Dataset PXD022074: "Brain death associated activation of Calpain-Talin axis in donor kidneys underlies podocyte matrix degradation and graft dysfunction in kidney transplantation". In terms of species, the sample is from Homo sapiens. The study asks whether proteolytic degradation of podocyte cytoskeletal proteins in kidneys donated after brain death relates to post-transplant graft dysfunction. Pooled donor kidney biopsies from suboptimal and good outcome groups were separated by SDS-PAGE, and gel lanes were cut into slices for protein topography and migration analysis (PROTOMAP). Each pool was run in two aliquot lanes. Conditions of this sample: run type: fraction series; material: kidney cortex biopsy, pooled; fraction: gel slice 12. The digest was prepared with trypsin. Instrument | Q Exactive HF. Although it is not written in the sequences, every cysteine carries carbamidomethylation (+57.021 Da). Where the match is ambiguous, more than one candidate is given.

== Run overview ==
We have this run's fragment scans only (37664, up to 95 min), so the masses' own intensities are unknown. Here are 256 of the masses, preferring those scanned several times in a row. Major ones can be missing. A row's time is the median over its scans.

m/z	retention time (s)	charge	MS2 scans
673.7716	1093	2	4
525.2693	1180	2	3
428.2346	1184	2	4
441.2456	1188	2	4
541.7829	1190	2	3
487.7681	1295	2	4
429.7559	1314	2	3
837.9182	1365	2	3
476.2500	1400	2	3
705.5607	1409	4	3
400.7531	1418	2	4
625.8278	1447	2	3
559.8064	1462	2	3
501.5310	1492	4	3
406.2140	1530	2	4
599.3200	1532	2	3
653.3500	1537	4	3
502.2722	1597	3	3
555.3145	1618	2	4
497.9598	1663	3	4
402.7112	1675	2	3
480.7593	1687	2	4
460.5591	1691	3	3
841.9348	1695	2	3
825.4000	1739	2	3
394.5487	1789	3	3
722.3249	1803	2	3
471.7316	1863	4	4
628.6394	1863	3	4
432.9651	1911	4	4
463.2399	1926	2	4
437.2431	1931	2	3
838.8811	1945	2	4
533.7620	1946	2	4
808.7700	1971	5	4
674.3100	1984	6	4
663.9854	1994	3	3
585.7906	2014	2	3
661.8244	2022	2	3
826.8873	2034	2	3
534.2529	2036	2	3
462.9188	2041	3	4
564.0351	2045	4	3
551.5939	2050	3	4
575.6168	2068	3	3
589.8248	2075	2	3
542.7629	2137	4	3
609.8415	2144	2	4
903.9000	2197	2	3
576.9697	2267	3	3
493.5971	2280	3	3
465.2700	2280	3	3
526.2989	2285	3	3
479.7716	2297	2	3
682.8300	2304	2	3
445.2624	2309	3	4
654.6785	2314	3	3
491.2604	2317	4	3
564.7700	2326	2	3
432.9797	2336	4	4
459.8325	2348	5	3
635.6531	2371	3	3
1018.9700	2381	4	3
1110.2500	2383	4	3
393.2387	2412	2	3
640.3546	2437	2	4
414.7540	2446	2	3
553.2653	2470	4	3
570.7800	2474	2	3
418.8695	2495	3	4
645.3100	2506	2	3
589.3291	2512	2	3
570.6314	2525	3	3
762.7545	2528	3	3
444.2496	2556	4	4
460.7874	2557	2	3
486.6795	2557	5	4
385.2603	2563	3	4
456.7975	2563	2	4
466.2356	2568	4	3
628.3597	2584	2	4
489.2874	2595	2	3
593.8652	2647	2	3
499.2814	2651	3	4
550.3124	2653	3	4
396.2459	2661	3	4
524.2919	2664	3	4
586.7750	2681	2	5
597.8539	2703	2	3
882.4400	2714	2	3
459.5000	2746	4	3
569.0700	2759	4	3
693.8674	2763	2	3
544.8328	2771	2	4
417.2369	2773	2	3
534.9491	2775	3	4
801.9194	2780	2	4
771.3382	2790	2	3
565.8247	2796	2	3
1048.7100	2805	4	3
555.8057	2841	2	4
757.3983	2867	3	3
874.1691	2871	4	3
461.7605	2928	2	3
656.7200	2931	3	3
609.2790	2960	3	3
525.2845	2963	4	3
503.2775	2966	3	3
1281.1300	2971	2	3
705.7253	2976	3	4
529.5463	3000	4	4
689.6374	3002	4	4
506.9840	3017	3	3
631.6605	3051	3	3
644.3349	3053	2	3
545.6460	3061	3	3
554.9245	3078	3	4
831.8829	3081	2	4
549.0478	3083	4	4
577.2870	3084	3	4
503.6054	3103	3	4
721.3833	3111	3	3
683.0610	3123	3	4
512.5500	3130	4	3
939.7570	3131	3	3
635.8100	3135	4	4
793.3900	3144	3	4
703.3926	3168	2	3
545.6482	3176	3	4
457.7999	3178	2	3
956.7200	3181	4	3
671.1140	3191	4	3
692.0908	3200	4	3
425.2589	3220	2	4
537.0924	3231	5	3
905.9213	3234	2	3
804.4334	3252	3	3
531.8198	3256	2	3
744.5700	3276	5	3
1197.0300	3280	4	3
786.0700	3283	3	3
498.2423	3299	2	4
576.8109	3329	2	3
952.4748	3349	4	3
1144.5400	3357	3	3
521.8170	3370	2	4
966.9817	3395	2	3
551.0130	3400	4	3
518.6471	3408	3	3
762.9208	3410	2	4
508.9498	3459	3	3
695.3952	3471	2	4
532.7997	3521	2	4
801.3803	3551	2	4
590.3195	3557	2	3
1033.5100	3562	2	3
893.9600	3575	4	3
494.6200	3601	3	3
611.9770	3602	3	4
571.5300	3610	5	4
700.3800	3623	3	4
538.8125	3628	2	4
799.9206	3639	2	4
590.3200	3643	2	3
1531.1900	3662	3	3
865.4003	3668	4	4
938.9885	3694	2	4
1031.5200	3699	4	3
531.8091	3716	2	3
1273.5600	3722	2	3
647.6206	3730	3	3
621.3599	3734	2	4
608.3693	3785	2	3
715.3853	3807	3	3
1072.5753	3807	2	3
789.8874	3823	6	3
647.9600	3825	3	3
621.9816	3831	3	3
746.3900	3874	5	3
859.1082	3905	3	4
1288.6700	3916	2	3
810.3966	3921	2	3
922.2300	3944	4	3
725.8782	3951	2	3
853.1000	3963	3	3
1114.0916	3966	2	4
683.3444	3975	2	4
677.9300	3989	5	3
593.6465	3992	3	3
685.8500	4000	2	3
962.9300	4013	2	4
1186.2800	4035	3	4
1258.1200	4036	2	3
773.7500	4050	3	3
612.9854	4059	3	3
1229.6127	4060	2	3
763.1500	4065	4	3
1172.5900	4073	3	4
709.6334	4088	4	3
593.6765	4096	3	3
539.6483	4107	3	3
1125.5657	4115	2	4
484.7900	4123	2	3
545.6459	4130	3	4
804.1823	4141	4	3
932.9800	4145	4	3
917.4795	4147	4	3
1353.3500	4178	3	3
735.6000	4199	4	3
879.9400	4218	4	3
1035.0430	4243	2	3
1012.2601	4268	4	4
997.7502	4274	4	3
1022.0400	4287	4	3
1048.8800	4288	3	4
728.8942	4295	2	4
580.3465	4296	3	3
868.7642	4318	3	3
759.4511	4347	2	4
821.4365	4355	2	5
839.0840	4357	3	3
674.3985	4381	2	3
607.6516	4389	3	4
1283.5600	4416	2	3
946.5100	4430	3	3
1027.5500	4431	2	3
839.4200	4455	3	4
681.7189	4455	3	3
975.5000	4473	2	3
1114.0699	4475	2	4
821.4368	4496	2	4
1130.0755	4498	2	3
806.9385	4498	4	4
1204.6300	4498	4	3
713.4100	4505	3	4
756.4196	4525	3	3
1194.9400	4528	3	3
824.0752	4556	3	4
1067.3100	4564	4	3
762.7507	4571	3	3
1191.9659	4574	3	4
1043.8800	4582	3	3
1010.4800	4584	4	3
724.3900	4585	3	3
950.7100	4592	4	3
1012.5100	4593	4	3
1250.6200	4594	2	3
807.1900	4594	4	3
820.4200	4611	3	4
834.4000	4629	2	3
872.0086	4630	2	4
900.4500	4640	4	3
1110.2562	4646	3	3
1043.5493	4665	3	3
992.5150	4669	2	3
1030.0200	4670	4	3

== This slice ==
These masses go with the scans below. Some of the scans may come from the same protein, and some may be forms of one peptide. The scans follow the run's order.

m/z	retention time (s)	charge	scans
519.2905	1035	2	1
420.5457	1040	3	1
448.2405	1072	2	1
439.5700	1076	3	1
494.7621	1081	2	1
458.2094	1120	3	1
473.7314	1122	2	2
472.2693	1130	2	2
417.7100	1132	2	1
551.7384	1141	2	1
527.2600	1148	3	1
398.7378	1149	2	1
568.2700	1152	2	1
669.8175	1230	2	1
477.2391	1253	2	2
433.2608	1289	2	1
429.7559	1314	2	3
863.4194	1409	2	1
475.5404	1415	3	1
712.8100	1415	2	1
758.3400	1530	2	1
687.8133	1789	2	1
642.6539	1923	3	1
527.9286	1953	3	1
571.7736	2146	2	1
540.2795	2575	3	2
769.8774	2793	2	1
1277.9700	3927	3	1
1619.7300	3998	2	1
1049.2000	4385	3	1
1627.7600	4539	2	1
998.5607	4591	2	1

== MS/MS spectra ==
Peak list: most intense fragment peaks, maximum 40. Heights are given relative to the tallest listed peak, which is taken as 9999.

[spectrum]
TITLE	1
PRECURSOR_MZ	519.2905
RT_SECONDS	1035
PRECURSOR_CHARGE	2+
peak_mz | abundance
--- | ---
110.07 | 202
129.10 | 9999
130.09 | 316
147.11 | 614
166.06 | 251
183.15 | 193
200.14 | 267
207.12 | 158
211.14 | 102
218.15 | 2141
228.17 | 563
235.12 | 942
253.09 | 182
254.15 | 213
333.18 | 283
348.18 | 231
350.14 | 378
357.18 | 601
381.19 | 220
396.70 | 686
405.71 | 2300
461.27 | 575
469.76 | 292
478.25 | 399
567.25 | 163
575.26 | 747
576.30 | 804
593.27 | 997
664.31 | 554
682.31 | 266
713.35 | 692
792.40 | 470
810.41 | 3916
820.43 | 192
Peptide: VKPHDKDAK, probability 0.99
Matched peaks: imm. H 110.07, y1-H2O 129.10, y1-NH3 130.09, y1 147.11, y2-H2O 200.14, internal PH-CO 207.12, b2-NH3 211.14, y2 218.15, b2 228.17, internal PH 235.12, internal HD 253.09, y3 333.18, y6-H2O++ 348.18, internal PHD 350.14, y6++ 357.18, internal HDK 381.19, y7-H2O++ 396.70, y7++ 405.71, y4 461.27, y8++ 469.76, y5 576.30, internal PHDKD 593.27, internal PHDKDA 664.31, y6 713.35, y7-H2O 792.40, y7 810.41, b7 820.43

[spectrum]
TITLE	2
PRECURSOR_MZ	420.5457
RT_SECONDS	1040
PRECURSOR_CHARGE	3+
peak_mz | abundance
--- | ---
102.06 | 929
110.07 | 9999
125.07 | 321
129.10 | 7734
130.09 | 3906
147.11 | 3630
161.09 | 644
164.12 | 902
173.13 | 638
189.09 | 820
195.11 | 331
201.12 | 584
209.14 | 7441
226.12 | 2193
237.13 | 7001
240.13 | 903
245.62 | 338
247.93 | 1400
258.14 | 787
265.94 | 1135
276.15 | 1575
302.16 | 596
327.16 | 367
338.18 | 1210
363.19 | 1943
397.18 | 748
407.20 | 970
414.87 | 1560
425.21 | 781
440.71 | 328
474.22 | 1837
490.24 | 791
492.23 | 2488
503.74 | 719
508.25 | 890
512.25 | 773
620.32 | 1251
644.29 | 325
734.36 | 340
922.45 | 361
Peptide: HVTSTNKESEK, probability 0.99
Matched peaks: imm. E 102.06, imm. H 110.07, y1-H2O 129.10, y1-NH3 130.09, y1 147.11, internal TS-CO 161.09, internal VT-CO 173.13, internal TS 189.09, internal VT 201.12, a2 209.14, b2 237.13, y2-H2O 258.14, y5-NH3++ 302.16, b3 338.18, y3 363.19, b4-H2O 407.20, precursor-NH3+++ 414.87, b4 425.21, b8-NH3++ 440.71, y4-H2O 474.22, y4 492.23, y9-NH3++ 503.74, b5-H2O 508.25, y9++ 512.25, y5 620.32, y6 734.36, y8 922.45

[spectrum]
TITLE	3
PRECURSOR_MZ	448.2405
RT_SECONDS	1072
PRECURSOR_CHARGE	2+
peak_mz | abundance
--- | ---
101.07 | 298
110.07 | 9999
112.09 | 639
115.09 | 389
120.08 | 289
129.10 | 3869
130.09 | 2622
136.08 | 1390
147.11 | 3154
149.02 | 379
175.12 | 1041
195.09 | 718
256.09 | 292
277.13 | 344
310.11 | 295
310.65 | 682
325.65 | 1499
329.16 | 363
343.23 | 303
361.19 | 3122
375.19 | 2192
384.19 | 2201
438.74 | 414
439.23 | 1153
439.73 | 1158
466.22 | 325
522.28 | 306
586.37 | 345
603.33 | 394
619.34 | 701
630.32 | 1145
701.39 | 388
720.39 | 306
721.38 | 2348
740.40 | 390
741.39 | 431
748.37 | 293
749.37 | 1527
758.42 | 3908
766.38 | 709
Peptide: HGDRSPVK, probability 0.99
Matched peaks: imm. H 110.07, imm. R-NH3 112.09, y1-H2O 129.10, y1-NH3 130.09, y1 147.11, b2 195.09, b5++ 277.13, b3 310.11, b6++ 325.65, internal GDR 329.16, y3 343.23, b7++ 375.19, precursor-H2O++ 439.23, precursor-NH3++ 439.73, b4 466.22, y5 586.37, y6 701.39, a7 721.38, y7-H2O 740.40, y7-NH3 741.39, b7 749.37, y7 758.42

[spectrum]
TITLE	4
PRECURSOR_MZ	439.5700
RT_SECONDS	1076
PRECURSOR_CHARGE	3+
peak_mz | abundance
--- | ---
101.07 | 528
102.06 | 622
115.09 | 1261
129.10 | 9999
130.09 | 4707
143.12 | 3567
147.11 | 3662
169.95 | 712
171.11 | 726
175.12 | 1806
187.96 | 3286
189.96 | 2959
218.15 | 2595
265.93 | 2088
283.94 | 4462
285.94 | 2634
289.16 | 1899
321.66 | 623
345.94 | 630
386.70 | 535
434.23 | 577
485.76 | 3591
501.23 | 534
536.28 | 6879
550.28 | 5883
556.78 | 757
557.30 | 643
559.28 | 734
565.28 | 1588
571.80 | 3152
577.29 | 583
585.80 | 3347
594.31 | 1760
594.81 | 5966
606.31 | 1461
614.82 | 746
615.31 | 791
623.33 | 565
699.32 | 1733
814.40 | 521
Peptide: AVRETQEREAK, probability 0.99
Matched peaks: imm. Q 101.07, imm. E 102.06, y1-H2O 129.10, y1-NH3 130.09, a2 143.12, y1 147.11, b2 171.11, y2 218.15, b8++ 485.76, b9++ 550.28, b5 557.30, y9-NH3++ 565.28, b10-NH3++ 577.29, b10++ 585.80, y10-NH3++ 614.82, y5-NH3 615.31, y10++ 623.33, b7 814.40

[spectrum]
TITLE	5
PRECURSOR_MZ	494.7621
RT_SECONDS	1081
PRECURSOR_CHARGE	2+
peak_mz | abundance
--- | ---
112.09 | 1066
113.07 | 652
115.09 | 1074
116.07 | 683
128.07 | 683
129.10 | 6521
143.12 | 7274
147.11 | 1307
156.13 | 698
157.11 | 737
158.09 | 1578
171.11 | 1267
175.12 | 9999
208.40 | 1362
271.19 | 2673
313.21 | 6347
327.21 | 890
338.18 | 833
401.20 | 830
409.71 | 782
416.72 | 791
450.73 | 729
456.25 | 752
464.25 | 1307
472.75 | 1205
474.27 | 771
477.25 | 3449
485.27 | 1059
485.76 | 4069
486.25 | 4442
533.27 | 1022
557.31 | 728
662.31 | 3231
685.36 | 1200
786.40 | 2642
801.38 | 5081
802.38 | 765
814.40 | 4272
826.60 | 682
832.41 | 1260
Against scan 4, the neutral mass is about 328.18 Da lighter. The peaks in common include scan 4's b2, b5 and b7.
Peptide: AVRETQER, probability 0.99
Matched peaks: imm. R-NH3 112.09, a2 143.12, y1-H2O 157.11, y1-NH3 158.09, b2 171.11, y1 175.12, b3 327.21, y6-NH3++ 401.20, y6++ 409.71, y7-NH3++ 450.73, b4 456.25, precursor-H2O++ 485.76, precursor-NH3++ 486.25, y4 533.27, b5 557.31, y5 662.31, b6 685.36, a7 786.40, y6-NH3 801.38, b7 814.40

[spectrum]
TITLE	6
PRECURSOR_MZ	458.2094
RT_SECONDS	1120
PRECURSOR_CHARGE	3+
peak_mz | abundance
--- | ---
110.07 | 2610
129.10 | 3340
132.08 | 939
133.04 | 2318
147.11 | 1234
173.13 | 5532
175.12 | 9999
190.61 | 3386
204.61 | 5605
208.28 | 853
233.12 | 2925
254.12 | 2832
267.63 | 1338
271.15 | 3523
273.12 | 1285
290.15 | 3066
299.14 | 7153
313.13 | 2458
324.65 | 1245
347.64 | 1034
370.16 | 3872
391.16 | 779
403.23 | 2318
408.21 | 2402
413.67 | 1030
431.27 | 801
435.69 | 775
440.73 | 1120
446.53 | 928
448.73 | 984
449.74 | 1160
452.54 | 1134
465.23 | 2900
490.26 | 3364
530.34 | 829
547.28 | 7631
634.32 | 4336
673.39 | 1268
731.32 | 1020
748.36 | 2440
Peptide: NRHGCNSGSIDR, probability 0.99
Matched peaks: imm. H 110.07, imm. C(cam) 133.04, y1 175.12, b3++ 204.61, b4++ 233.12, b2-NH3 254.12, b2 271.15, y2-NH3 273.12, y2 290.15, b5++ 313.13, b6++ 370.16, y3 403.23, b3 408.21, b7++ 413.67, precursor-NH3+++ 452.54, b4 465.23, y4 490.26, y5 547.28, y6 634.32, y7-NH3 731.32, y7 748.36

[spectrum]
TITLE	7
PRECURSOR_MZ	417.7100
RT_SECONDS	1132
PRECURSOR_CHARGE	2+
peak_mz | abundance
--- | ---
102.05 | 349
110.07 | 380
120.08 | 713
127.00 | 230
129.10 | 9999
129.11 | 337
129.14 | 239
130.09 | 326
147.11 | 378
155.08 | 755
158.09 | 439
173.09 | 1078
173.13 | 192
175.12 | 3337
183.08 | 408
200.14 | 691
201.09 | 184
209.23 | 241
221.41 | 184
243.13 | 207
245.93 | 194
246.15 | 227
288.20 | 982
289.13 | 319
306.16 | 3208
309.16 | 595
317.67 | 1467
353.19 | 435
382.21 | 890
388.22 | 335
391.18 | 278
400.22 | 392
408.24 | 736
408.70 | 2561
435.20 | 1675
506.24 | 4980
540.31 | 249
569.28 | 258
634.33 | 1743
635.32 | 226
Peptide: EAKAEMR, probability 0.99
Matched peaks: a1 102.05, imm. R 129.11, y1-NH3 158.09, a2 173.09, y1 175.12, b2-H2O 183.08, internal AK 200.14, b2 201.09, y2-NH3 289.13, y2 306.16, y5-NH3++ 309.16, y5++ 317.67, y6++ 353.19, b4-H2O 382.21, b4 400.22, precursor-H2O++ 408.70, y3 435.20, y4 506.24, y5 634.33

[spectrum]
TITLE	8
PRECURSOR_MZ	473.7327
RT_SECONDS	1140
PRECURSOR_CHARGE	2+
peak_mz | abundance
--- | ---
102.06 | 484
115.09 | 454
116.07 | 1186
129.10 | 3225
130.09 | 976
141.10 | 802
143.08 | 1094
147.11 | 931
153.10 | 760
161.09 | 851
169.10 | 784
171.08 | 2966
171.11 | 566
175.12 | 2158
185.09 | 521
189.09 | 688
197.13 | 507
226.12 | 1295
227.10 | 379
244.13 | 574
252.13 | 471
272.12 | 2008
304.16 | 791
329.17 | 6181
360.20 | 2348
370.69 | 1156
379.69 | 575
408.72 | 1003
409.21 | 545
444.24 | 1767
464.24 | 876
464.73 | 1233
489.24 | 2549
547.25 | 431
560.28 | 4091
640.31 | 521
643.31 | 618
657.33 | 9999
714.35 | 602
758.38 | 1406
Peptide: STTPAEQRG, probability 0.99
Matched peaks: imm. E 102.06, internal PA-CO 141.10, a2 161.09, internal PA 169.10, b2-H2O 171.08, b2 189.09, b3-H2O 272.12, y6++ 329.17, y3 360.20, y7-H2O++ 370.69, y7++ 379.69, precursor-H2O++ 464.73, y4 489.24, y5 560.28, y6-NH3 640.31, y6 657.33, y7 758.38

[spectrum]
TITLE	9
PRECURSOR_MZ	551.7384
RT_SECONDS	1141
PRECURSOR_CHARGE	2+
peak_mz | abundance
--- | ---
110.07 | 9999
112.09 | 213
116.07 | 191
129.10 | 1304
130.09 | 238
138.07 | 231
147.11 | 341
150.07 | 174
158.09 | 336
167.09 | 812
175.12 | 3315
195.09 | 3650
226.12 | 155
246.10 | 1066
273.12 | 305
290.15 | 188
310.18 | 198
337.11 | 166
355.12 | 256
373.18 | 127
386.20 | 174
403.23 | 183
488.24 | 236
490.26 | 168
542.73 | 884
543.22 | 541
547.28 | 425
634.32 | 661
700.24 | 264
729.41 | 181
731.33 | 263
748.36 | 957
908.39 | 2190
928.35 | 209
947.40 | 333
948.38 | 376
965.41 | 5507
Compared with scan 6, this peptide measures about 270.14 Da lighter. The peaks in common include that scan's y1, y2, y3, y4, y5, y6 and y7. Moved by the same mass: that scan's b4 to 195.09 (b2 here).
Peptide: HGCNSGSIDR, probability 0.99
Matched peaks: imm. H 110.07, imm. R-NH3 112.09, y1-NH3 158.09, a2 167.09, y1 175.12, b2 195.09, y2-NH3 273.12, y2 290.15, b3-H2O 337.11, b3 355.12, internal GSID 373.18, y3-NH3 386.20, y3 403.23, y4 490.26, precursor-H2O++ 542.73, precursor-NH3++ 543.22, y5 547.28, y6 634.32, y7-NH3 731.33, y7 748.36, y8 908.39, b9 928.35, y9-H2O 947.40, y9-NH3 948.38, y9 965.41

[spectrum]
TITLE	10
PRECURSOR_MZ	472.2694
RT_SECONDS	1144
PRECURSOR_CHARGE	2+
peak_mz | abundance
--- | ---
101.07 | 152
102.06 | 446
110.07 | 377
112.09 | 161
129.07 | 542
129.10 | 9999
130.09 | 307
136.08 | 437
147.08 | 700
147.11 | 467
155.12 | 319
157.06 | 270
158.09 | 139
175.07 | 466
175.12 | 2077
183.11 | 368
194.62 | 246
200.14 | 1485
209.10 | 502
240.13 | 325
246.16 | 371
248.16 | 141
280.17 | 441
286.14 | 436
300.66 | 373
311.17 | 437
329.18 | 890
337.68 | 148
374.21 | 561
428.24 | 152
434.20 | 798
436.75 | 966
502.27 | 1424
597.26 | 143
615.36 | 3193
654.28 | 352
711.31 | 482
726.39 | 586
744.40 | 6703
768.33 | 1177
Peptide: AKELQQAR, probability 0.99
Matched peaks: imm. Q 101.07, imm. E 102.06, imm. R-NH3 112.09, y1-NH3 158.09, y1 175.12, b2-NH3 183.11, b2 200.14, y2 246.16, b3-H2O 311.17, b3 329.18, y3 374.21, y7-NH3++ 428.24, y7++ 436.75, y4 502.27, y5 615.36, y6-H2O 726.39, y6 744.40

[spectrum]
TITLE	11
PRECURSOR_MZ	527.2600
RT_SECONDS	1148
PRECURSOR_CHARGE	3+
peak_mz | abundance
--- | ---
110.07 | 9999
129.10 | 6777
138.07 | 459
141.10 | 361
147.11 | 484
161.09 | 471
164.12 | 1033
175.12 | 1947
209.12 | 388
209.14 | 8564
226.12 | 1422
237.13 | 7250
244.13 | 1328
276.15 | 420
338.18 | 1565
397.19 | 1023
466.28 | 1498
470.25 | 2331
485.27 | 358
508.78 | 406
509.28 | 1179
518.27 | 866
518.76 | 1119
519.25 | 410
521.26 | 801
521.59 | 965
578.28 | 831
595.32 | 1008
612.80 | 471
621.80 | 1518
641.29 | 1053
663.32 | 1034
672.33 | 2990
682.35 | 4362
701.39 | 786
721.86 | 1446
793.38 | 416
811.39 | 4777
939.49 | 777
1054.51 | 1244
Relative to scan 2, the neutral mass is about 320.14 Da heavier. Shared peaks include scan 2's b2 and b3. Moved by the same mass, divided by the ion's charge: scan 2's y6 to 1054.51 (y8 here), y9++ to 672.33 (y11++ here).
Peptide: HVTSTN(+0.98)KESEKYR, probability 0.99
Matched peaks: imm. H 110.07, y1 175.12, a2 209.14, b2 237.13, internal N(+0.98)K 244.13, b3 338.18, y6-H2O++ 397.19, y3 466.28, y7++ 470.25, y8-H2O++ 518.76, y8-NH3++ 519.25, precursor-H2O+++ 521.26, precursor-NH3+++ 521.59, y9++ 578.28, y4 595.32, b11-H2O++ 612.80, b11++ 621.80, b6 641.29, y11-H2O++ 663.32, y11++ 672.33, y5 682.35, y12++ 721.86, y6-H2O 793.38, y6 811.39, y7 939.49, y8 1054.51

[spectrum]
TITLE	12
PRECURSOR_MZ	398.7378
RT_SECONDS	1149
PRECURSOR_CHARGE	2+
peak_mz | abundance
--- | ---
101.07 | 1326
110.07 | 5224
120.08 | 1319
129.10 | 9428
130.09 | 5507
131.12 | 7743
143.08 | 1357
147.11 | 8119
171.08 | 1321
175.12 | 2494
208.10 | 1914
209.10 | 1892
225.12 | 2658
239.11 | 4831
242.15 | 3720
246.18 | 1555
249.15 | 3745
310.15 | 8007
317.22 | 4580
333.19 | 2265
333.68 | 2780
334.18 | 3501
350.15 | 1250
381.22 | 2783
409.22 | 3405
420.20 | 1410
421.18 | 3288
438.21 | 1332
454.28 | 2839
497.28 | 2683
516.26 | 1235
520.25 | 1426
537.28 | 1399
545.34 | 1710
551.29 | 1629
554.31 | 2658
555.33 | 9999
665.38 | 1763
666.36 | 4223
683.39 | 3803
Peptide: LQTHAVK, probability 0.99
Matched peaks: imm. Q 101.07, imm. H 110.07, y1-H2O 129.10, y1-NH3 130.09, y1 147.11, internal HA 209.10, b2-NH3 225.12, internal TH 239.11, b2 242.15, y2 246.18, internal THA 310.15, y3 317.22, y6-H2O++ 333.19, y6-NH3++ 333.68, internal THAV 409.22, internal QTHA 438.21, y4 454.28, b5 551.29, y5 555.33, y6-H2O 665.38, y6-NH3 666.36, y6 683.39

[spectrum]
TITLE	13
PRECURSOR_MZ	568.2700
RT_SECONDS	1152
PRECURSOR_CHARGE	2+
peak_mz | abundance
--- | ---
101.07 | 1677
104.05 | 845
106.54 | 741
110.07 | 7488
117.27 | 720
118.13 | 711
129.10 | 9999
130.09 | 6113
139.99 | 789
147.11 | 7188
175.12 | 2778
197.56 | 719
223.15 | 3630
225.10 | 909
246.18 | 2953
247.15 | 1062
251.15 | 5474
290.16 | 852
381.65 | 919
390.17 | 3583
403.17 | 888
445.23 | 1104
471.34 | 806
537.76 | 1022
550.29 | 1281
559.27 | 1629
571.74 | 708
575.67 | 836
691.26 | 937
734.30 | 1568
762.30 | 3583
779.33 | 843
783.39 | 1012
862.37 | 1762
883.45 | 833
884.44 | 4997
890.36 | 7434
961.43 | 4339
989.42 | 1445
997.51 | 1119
Peptide: MDRQCAQVK, probability 0.99
Matched peaks: imm. Q 101.07, imm. M 104.05, y1-H2O 129.10, y1-NH3 130.09, y1 147.11, y2 246.18, b6++ 381.65, b3 403.17, y7++ 445.23, b5 691.26, a6 734.30, b6 762.30, b7 890.36, a8 961.43, b8 989.42

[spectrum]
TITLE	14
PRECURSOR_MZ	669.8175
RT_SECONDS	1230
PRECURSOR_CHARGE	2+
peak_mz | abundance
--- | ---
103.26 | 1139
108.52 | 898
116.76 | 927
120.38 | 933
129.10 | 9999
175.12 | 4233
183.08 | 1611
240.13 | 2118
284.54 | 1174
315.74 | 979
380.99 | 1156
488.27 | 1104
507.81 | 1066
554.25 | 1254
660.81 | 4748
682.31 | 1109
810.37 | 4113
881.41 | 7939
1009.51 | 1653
Peptide: EAEKAQQSYER, probability 0.99
Matched peaks: y1 175.12, b2-H2O 183.08, y4 554.25, precursor-H2O++ 660.81, y5 682.31, y6 810.37, y7 881.41, y8 1009.51

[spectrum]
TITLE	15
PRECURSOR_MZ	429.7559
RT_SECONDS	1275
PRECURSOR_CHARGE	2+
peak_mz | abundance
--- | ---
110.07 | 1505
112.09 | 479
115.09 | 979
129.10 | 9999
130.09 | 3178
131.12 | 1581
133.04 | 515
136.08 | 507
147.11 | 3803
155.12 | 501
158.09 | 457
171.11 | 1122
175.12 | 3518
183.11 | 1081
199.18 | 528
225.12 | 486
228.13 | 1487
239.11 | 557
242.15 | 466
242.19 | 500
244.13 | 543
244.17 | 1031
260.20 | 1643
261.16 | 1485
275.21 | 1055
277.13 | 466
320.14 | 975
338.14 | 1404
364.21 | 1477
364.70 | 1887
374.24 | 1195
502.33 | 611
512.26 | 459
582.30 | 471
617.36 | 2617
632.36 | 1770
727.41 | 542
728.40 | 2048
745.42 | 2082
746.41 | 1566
Peptide: IQDKLNK, probability 0.95
Matched peaks: y1-H2O 129.10, y1-NH3 130.09, y1 147.11, b2-NH3 225.12, b2 242.15, y2-NH3 244.13, y2 261.16, y6-H2O++ 364.21, y6-NH3++ 364.70, y3 374.24, y4 502.33, y5 617.36, y6-H2O 727.41, y6-NH3 728.40, y6 745.42

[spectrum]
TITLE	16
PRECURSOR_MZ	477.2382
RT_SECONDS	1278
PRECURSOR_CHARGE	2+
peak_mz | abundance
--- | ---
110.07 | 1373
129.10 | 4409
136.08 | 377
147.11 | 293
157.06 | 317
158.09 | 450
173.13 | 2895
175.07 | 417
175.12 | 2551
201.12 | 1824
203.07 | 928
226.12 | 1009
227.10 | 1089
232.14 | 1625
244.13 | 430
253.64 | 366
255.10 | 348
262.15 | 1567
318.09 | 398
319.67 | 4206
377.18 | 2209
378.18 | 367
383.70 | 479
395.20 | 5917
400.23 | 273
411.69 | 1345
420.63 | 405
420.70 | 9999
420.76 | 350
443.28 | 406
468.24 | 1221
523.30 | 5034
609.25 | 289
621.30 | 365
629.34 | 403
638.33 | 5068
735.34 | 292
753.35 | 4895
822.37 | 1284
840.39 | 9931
Peptide: ISDDKYGR, probability 0.99
Matched peaks: imm. Y 136.08, y1-NH3 158.09, a2 173.13, internal SD-CO 175.07, y1 175.12, b2 201.12, internal SD 203.07, y2 232.14, internal DK 244.13, y4-NH3++ 253.64, y4++ 262.15, internal SDD 318.09, y5++ 319.67, y6++ 377.18, y3-NH3 378.18, y3 395.20, y7-H2O++ 411.69, y7++ 420.70, precursor-H2O++ 468.24, y4 523.30, y5-NH3 621.30, y5 638.33, y6-H2O 735.34, y6 753.35, y7-H2O 822.37, y7 840.39

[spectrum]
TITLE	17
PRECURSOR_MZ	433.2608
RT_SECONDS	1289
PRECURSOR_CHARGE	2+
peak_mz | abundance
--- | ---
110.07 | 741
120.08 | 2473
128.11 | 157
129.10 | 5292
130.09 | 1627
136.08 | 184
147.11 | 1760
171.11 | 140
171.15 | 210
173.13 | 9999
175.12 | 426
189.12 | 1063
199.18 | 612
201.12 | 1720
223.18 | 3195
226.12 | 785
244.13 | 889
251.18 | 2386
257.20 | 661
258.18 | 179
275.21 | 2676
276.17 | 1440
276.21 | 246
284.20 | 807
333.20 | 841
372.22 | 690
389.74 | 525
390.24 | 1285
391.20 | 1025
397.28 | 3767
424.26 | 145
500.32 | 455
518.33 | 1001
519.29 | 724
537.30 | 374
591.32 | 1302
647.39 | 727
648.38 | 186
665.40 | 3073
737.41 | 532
Peptide: SLFKDKK, probability 0.99
Matched peaks: imm. F 120.08, y1-H2O 129.10, y1-NH3 130.09, y1 147.11, a2 173.13, b2 201.12, internal KD 244.13, y2-H2O 257.20, y2-NH3 258.18, y2 275.21, internal FK 276.17, y5++ 333.20, y3-H2O 372.22, y6++ 389.74, y3 390.24, internal FKD 391.20, precursor-H2O++ 424.26, y4-H2O 500.32, y4 518.33, b5 591.32, y5-H2O 647.39, y5-NH3 648.38, y5 665.40

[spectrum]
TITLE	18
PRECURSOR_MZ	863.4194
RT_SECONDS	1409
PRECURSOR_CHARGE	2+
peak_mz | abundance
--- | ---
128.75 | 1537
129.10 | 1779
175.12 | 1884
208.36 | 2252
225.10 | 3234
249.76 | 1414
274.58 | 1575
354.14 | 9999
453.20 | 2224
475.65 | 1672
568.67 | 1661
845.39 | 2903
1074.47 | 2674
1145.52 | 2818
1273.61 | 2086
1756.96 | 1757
Peptide: SHEVKAEGYEVAHGGR, probability 0.90
Matched peaks: y1 175.12, b2 225.10, b3 354.14, b4 453.20, y10 1074.47, y11 1145.52, y12 1273.61

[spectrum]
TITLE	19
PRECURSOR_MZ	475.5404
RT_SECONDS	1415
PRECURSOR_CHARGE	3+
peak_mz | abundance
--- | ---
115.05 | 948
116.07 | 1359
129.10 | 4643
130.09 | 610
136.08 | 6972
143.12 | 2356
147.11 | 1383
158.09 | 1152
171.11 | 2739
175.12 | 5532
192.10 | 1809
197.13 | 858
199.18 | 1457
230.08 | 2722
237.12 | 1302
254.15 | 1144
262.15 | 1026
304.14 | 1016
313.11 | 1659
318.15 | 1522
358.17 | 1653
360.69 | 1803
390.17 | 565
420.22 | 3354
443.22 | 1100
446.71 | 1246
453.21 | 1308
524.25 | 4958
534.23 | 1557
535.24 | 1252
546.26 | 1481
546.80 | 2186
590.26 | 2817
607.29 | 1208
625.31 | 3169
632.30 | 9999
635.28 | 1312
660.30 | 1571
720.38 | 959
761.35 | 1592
Peptide: YTEYNEPHESR, probability 0.90
Matched peaks: imm. Y 136.08, y1-NH3 158.09, y1 175.12, a2 237.12, y2 262.15, y5-H2O++ 304.14, y5-H2O 607.29, y5 625.31

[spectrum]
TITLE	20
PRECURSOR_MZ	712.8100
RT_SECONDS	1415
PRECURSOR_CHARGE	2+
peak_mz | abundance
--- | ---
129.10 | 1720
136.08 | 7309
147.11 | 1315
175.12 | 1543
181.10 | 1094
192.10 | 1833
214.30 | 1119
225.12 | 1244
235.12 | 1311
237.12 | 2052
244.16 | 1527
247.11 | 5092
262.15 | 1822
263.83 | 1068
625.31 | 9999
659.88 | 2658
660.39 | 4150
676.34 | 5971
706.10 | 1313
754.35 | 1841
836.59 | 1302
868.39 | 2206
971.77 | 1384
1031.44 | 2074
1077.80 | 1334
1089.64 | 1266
Same neutral mass as scan 19, at another charge and at about the same time. The peaks in common include that scan's y1, y2 and y5.
Peptide: YTEYNEPHESR, probability 0.99
Matched peaks: imm. Y 136.08, y1 175.12, internal PH 235.12, a2 237.12, b2-H2O 247.11, y2 262.15, y5 625.31, y6 754.35, y7 868.39, y8 1031.44

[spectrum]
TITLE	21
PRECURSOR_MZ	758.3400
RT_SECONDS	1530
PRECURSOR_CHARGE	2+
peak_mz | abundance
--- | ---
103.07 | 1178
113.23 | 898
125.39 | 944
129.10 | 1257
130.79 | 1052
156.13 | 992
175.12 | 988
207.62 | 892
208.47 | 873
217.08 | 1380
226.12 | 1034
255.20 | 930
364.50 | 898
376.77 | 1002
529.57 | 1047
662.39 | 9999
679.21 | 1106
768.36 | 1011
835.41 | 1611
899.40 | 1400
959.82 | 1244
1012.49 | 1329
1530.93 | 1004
Peptide: SEGETIMSSSM(+15.99)GKR, probability 0.85
Matched peaks: y1 175.12, b2 217.08, y7 768.36, y8-CH4SO 835.41, y8 899.40, y9 1012.49

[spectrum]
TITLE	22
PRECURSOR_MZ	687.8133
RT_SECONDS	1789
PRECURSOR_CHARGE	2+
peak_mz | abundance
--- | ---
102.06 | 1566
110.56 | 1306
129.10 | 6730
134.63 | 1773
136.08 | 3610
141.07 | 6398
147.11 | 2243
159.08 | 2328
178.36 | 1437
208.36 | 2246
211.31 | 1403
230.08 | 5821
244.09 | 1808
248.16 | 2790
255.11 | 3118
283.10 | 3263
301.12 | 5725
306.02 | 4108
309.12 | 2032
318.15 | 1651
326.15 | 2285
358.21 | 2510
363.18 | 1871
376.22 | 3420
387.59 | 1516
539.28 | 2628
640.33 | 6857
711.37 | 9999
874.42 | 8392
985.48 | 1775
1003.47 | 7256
Peptide: ADGGAEYATYQTK, probability 0.99
Matched peaks: imm. E 102.06, y1-H2O 129.10, imm. Y 136.08, y1 147.11, a2 159.08, internal DGG 230.08, b3 244.09, y2 248.16, b4-H2O 283.10, b4 301.12, y3-H2O 358.21, y3 376.22, y4 539.28, y5 640.33, y6 711.37, y7 874.42, y8-H2O 985.48, y8 1003.47

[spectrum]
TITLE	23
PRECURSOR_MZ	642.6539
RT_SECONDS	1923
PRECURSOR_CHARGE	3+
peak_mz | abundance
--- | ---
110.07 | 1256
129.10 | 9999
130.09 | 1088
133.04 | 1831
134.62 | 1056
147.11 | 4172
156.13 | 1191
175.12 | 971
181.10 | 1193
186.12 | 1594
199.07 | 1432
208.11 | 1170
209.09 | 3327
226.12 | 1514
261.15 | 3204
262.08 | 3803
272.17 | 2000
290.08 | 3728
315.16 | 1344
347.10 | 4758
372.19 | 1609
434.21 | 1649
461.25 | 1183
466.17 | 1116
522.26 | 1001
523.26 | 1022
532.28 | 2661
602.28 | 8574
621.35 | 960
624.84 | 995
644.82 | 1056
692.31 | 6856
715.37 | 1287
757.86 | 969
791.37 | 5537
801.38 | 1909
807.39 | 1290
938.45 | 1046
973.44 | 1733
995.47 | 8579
Peptide: QPVSGAVEGKEELPDENK, probability 0.90
Matched peaks: y1-H2O 129.10, y1-NH3 130.09, y1 147.11, b2-H2O 208.11, b2-NH3 209.09, b2 226.12, y2 261.15, internal EGK 315.16, y3-H2O 372.19, b6-H2O 522.26, y5 602.28, y6 715.37, y14++ 757.86, y15++ 801.38, b9-H2O 807.39, y8 973.44
Looks chimeric with: CEGFVCAQTGR (2+), giving y1 175.12, b2 290.08, b3 347.10, y4 461.25, y5 532.28, y6 692.31, y9 995.47

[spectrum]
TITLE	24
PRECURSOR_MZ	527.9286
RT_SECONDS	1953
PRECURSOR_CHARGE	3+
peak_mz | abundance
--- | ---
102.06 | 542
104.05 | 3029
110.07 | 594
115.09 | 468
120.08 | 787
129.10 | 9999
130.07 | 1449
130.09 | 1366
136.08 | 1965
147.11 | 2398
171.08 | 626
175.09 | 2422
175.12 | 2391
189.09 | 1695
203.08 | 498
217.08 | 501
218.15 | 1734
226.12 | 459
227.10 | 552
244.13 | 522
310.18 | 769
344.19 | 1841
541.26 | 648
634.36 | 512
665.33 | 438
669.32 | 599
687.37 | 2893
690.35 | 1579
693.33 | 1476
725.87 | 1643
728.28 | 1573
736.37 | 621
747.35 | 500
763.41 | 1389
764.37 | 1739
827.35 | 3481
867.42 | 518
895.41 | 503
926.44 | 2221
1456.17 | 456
Peptide: MAFRYPEPEDKAK, probability 0.99
Matched peaks: imm. E 102.06, imm. M 104.05, imm. F 120.08, y1-H2O 129.10, y1-NH3 130.09, imm. Y 136.08, y1 147.11, a2 175.09, b2 203.08, y2 218.15, y6++ 344.19, internal PEDKA 541.26, b5 669.32, y6 687.37, y11++ 690.35, y12++ 725.87, a7 867.42, b7 895.41

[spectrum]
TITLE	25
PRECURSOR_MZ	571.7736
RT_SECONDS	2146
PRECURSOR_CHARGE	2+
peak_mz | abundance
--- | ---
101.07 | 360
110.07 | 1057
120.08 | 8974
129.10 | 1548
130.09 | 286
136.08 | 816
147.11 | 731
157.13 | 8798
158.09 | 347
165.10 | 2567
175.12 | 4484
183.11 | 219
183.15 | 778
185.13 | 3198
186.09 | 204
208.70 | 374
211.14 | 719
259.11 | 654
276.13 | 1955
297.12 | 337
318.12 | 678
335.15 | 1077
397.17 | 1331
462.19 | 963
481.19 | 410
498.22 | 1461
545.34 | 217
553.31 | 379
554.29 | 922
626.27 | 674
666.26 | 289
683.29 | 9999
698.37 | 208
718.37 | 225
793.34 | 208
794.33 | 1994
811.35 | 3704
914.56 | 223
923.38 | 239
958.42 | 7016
Peptide: AIFQGQYCR, probability 0.99
Matched peaks: imm. Q 101.07, imm. F 120.08, imm. Y 136.08, a2 157.13, y1-NH3 158.09, y1 175.12, b2 185.13, internal QG 186.09, internal FQ 276.13, y2-NH3 318.12, y2 335.15, y3-NH3 481.19, y3 498.22, y4 626.27, y5 683.29, y6-NH3 794.33, y6 811.35, y7 958.42

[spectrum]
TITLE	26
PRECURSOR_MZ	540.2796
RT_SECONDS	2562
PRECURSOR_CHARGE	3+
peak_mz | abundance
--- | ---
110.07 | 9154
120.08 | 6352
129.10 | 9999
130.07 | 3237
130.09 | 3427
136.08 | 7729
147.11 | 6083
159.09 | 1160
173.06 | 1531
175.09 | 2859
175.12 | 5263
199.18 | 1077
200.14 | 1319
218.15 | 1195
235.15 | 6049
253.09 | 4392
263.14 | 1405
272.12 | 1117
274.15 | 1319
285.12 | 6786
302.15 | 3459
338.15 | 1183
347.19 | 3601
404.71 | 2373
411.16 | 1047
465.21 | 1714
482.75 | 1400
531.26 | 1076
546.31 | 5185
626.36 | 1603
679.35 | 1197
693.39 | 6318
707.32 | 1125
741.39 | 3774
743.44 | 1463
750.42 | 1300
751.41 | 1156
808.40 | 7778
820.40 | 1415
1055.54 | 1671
Peptide: not identified

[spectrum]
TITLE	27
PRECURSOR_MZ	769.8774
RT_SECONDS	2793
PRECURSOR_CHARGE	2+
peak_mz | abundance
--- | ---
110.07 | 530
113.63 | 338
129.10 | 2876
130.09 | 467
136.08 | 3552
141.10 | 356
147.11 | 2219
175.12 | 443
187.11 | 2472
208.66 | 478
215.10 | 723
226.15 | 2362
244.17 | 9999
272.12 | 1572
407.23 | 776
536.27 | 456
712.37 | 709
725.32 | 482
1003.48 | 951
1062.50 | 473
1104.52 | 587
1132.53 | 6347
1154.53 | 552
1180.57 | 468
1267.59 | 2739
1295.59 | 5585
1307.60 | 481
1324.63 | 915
Peptide: DVGLADRFEEYPK, probability 0.99
Matched peaks: y1-H2O 129.10, y1-NH3 130.09, imm. Y 136.08, y1 147.11, a2 187.11, b2 215.10, y2-H2O 226.15, y2 244.17, b3 272.12, y3 407.23, y4 536.27, y12++ 712.37, b9 1003.48, b10 1132.53, y9 1154.53, a11 1267.59, b11 1295.59, y11-NH3 1307.60, y11 1324.63

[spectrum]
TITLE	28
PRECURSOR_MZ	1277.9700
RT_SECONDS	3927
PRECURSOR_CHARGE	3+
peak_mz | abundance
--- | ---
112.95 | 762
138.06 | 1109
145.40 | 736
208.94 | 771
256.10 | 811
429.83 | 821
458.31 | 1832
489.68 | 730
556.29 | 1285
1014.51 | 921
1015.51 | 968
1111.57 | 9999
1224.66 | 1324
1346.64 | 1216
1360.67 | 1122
Peptide: YFSLPSVVFARGIFCHYLEEGAQCPAPLSYVPR isolated at M+1, probability 0.60
Matched peaks: b17-NH3++ 1014.51, b10 1111.57, y23++ 1360.67

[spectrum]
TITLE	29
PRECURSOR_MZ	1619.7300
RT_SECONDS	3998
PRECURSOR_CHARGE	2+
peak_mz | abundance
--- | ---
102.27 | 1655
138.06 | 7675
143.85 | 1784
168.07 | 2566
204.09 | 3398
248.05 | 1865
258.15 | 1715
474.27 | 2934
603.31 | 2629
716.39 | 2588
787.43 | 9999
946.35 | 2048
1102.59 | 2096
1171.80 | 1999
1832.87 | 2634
Peptide: GSNSGMDSNIDLTIVEDEEEESVALEQAQK isolated at M+1, probability 0.40; alternatively GSNSGMDSN(+0.98)IDLTIVEDEEEESVALEQAQK, probability 0.10; alternatively GSN(+0.98)SGMDSNIDLTIVEDEEEESVALEQAQK, probability 0.10
A deamidated peptide is hard to tell from a heavier isotope of the unmodified one.
Matched peaks (top candidate): y2-NH3 258.15, y4 474.27, y5 603.31, y6 716.39, y7 787.43, b10-NH3 946.35, y10 1102.59, y16 1832.87

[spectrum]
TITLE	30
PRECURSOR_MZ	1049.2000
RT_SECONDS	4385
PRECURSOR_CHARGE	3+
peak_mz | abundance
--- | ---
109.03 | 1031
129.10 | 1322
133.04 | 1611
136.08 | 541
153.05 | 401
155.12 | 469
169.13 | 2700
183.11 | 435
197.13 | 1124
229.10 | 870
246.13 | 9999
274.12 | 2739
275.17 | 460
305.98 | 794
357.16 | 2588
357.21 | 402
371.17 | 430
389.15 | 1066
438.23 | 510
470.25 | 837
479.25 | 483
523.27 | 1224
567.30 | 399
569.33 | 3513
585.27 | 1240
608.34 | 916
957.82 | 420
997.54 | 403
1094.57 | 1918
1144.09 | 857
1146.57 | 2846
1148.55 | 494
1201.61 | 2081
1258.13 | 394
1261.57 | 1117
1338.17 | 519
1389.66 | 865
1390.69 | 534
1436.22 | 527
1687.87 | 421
Peptide: CLPVCIDVGTDN(+0.98)IALLKDPFYMGLYQK isolated at M+1, probability 0.90
Matched peaks: y1-H2O 129.10, a1 133.04, imm. Y 136.08, internal PV-CO 169.13, internal PV 197.13, a2 246.13, b2 274.12, y2 275.17, internal PVC 357.16, b3 371.17, internal CID 389.15, y3 438.23, b4 470.25, internal PVCID 585.27, y5 608.34, y25+++ 957.82, y19++ 1094.57, y20++ 1144.09, y9 1146.57, y21++ 1201.61, y22++ 1258.13, y10 1261.57, y23++ 1338.17, y11 1389.66, y25++ 1436.22

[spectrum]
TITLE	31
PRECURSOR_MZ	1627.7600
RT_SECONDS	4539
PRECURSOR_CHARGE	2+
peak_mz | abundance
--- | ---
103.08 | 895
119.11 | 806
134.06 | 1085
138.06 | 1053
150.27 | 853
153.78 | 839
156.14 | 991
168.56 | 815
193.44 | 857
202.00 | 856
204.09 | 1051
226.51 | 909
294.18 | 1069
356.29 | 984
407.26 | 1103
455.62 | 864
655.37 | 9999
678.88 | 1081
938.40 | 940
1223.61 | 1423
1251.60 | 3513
Peptide: TWRSEYDSLLPDVYEWPESASSPPVITE isolated at M+1, probability 0.60
Matched peaks: internal PPV 294.18, internal PPVI 407.26, y6 655.37, b7 938.40, a10 1223.61, b10 1251.60

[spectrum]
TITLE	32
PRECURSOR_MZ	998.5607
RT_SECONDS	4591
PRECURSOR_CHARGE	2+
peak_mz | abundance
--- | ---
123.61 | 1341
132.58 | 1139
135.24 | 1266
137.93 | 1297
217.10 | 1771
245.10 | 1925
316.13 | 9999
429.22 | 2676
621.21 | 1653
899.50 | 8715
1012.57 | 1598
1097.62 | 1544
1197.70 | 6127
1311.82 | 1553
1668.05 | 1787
Peptide: (+26.02)-AM(+15.99)AIADALGKIPQTVLWR, probability 0.40
Matched peaks: a2 217.10, b2 245.10, b3 316.13, b4 429.22, y7 899.50, b11 1097.62, y10 1197.70

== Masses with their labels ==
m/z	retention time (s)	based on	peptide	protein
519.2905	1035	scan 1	VKPHDKDAK	PPP5C
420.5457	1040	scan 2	HVTSTNKESEK	TINAG
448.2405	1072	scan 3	HGDRSPVK	ACP2
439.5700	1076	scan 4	AVRETQEREAK	ARCN1
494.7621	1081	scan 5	AVRETQER	ARCN1
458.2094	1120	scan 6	NRHGCNSGSIDR	TINAG
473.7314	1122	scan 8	STTPAEQRG	CD46 (or a close relative)
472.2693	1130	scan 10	AKELQQAR	ARCN1
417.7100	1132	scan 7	EAKAEMR	ARCN1
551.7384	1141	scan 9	HGCNSGSIDR	TINAG
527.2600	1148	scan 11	HVTSTN(+0.98)KESEKYR	TINAG
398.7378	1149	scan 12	LQTHAVK	TINAG
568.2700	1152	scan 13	MDRQCAQVK	CAVIN2
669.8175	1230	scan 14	EAEKAQQSYER	FNBP1L
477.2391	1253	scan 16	ISDDKYGR	ARCN1
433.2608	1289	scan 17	SLFKDKK	UGT1A9
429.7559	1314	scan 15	IQDKLNK	SGPL1 (or a close relative)
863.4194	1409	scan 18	SHEVKAEGYEVAHGGR	PPP5C
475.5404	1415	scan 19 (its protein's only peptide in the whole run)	YTEYNEPHESR	MEF2A (or a close relative) (rests on one peptide)
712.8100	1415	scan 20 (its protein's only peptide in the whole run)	YTEYNEPHESR	MEF2A (or a close relative) (rests on one peptide)
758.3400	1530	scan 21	SEGETIMSSSM(+15.99)GKR	ARCN1
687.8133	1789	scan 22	ADGGAEYATYQTK	CD46 (or a close relative)
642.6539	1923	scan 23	QPVSGAVEGKEELPDENK	CAVIN2
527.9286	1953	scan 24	MAFRYPEPEDKAK	ME2
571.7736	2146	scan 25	AIFQGQYCR	TINAG
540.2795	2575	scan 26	not assigned	-
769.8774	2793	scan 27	DVGLADRFEEYPK	METTL14
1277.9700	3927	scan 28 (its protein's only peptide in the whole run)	YFSLPSVVFARGIFCHYLEEGAQCPAPLSYVPR isolated at M+1 (uncertain)	UGT1A7, if the peptide is right (rests on one peptide)
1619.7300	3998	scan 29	GSNSGMDSNIDLTIVEDEEEESVALEQAQK isolated at M+1 (only a guess)	CAVIN2, if the peptide is right
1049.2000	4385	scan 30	CLPVCIDVGTDN(+0.98)IALLKDPFYMGLYQK isolated at M+1	ME2
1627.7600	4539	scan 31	TWRSEYDSLLPDVYEWPESASSPPVITE isolated at M+1 (uncertain)	ME2, if the peptide is right
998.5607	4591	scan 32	(+26.02)-AM(+15.99)AIADALGKIPQTVLWR (only a guess)	UGT1A9 (or a close relative), if the peptide is right

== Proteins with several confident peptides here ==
- Scans 1 and 18: 2 peptides of Serine/threonine-protein phosphatase 5 (PPP5C, P53041). These scans cover residues 125-133 and 426-441 of its 499 residues.
- Scans 2, 6, 9, 11, 12 and 25: 6 peptides of Tubulointerstitial nephritis antigen (TINAG, Q9UJW2). These scans cover residues 50-58, 280-291, 394-406 and 408-414 of its 476 residues.
- Scans 4, 5, 7, 10, 16 and 21: 6 peptides of Coatomer subunit delta (ARCN1, P48444). These scans cover residues 146-160, 163-170, 244-257 and 305-312 of its 511 residues.
- Scans 8 and 22: 2 peptides of Isoform B of Membrane cofactor protein (CD46, P15529-2). These scans cover residues 378-399 of its 399 residues. Each could also come from a close relative.
- Scans 13 and 23: 2 peptides of Caveolae-associated protein 2 (CAVIN2, O95810). These scans cover residues 132-140 and 174-191 of its 425 residues. Scan 29 may belong here too.
- Scans 24 and 30: 2 peptides of NAD-dependent malic enzyme, mitochondrial (ME2, P23368). These scans cover residues 198-224 and 539-551 of its 584 residues. Scan 31 may belong here too.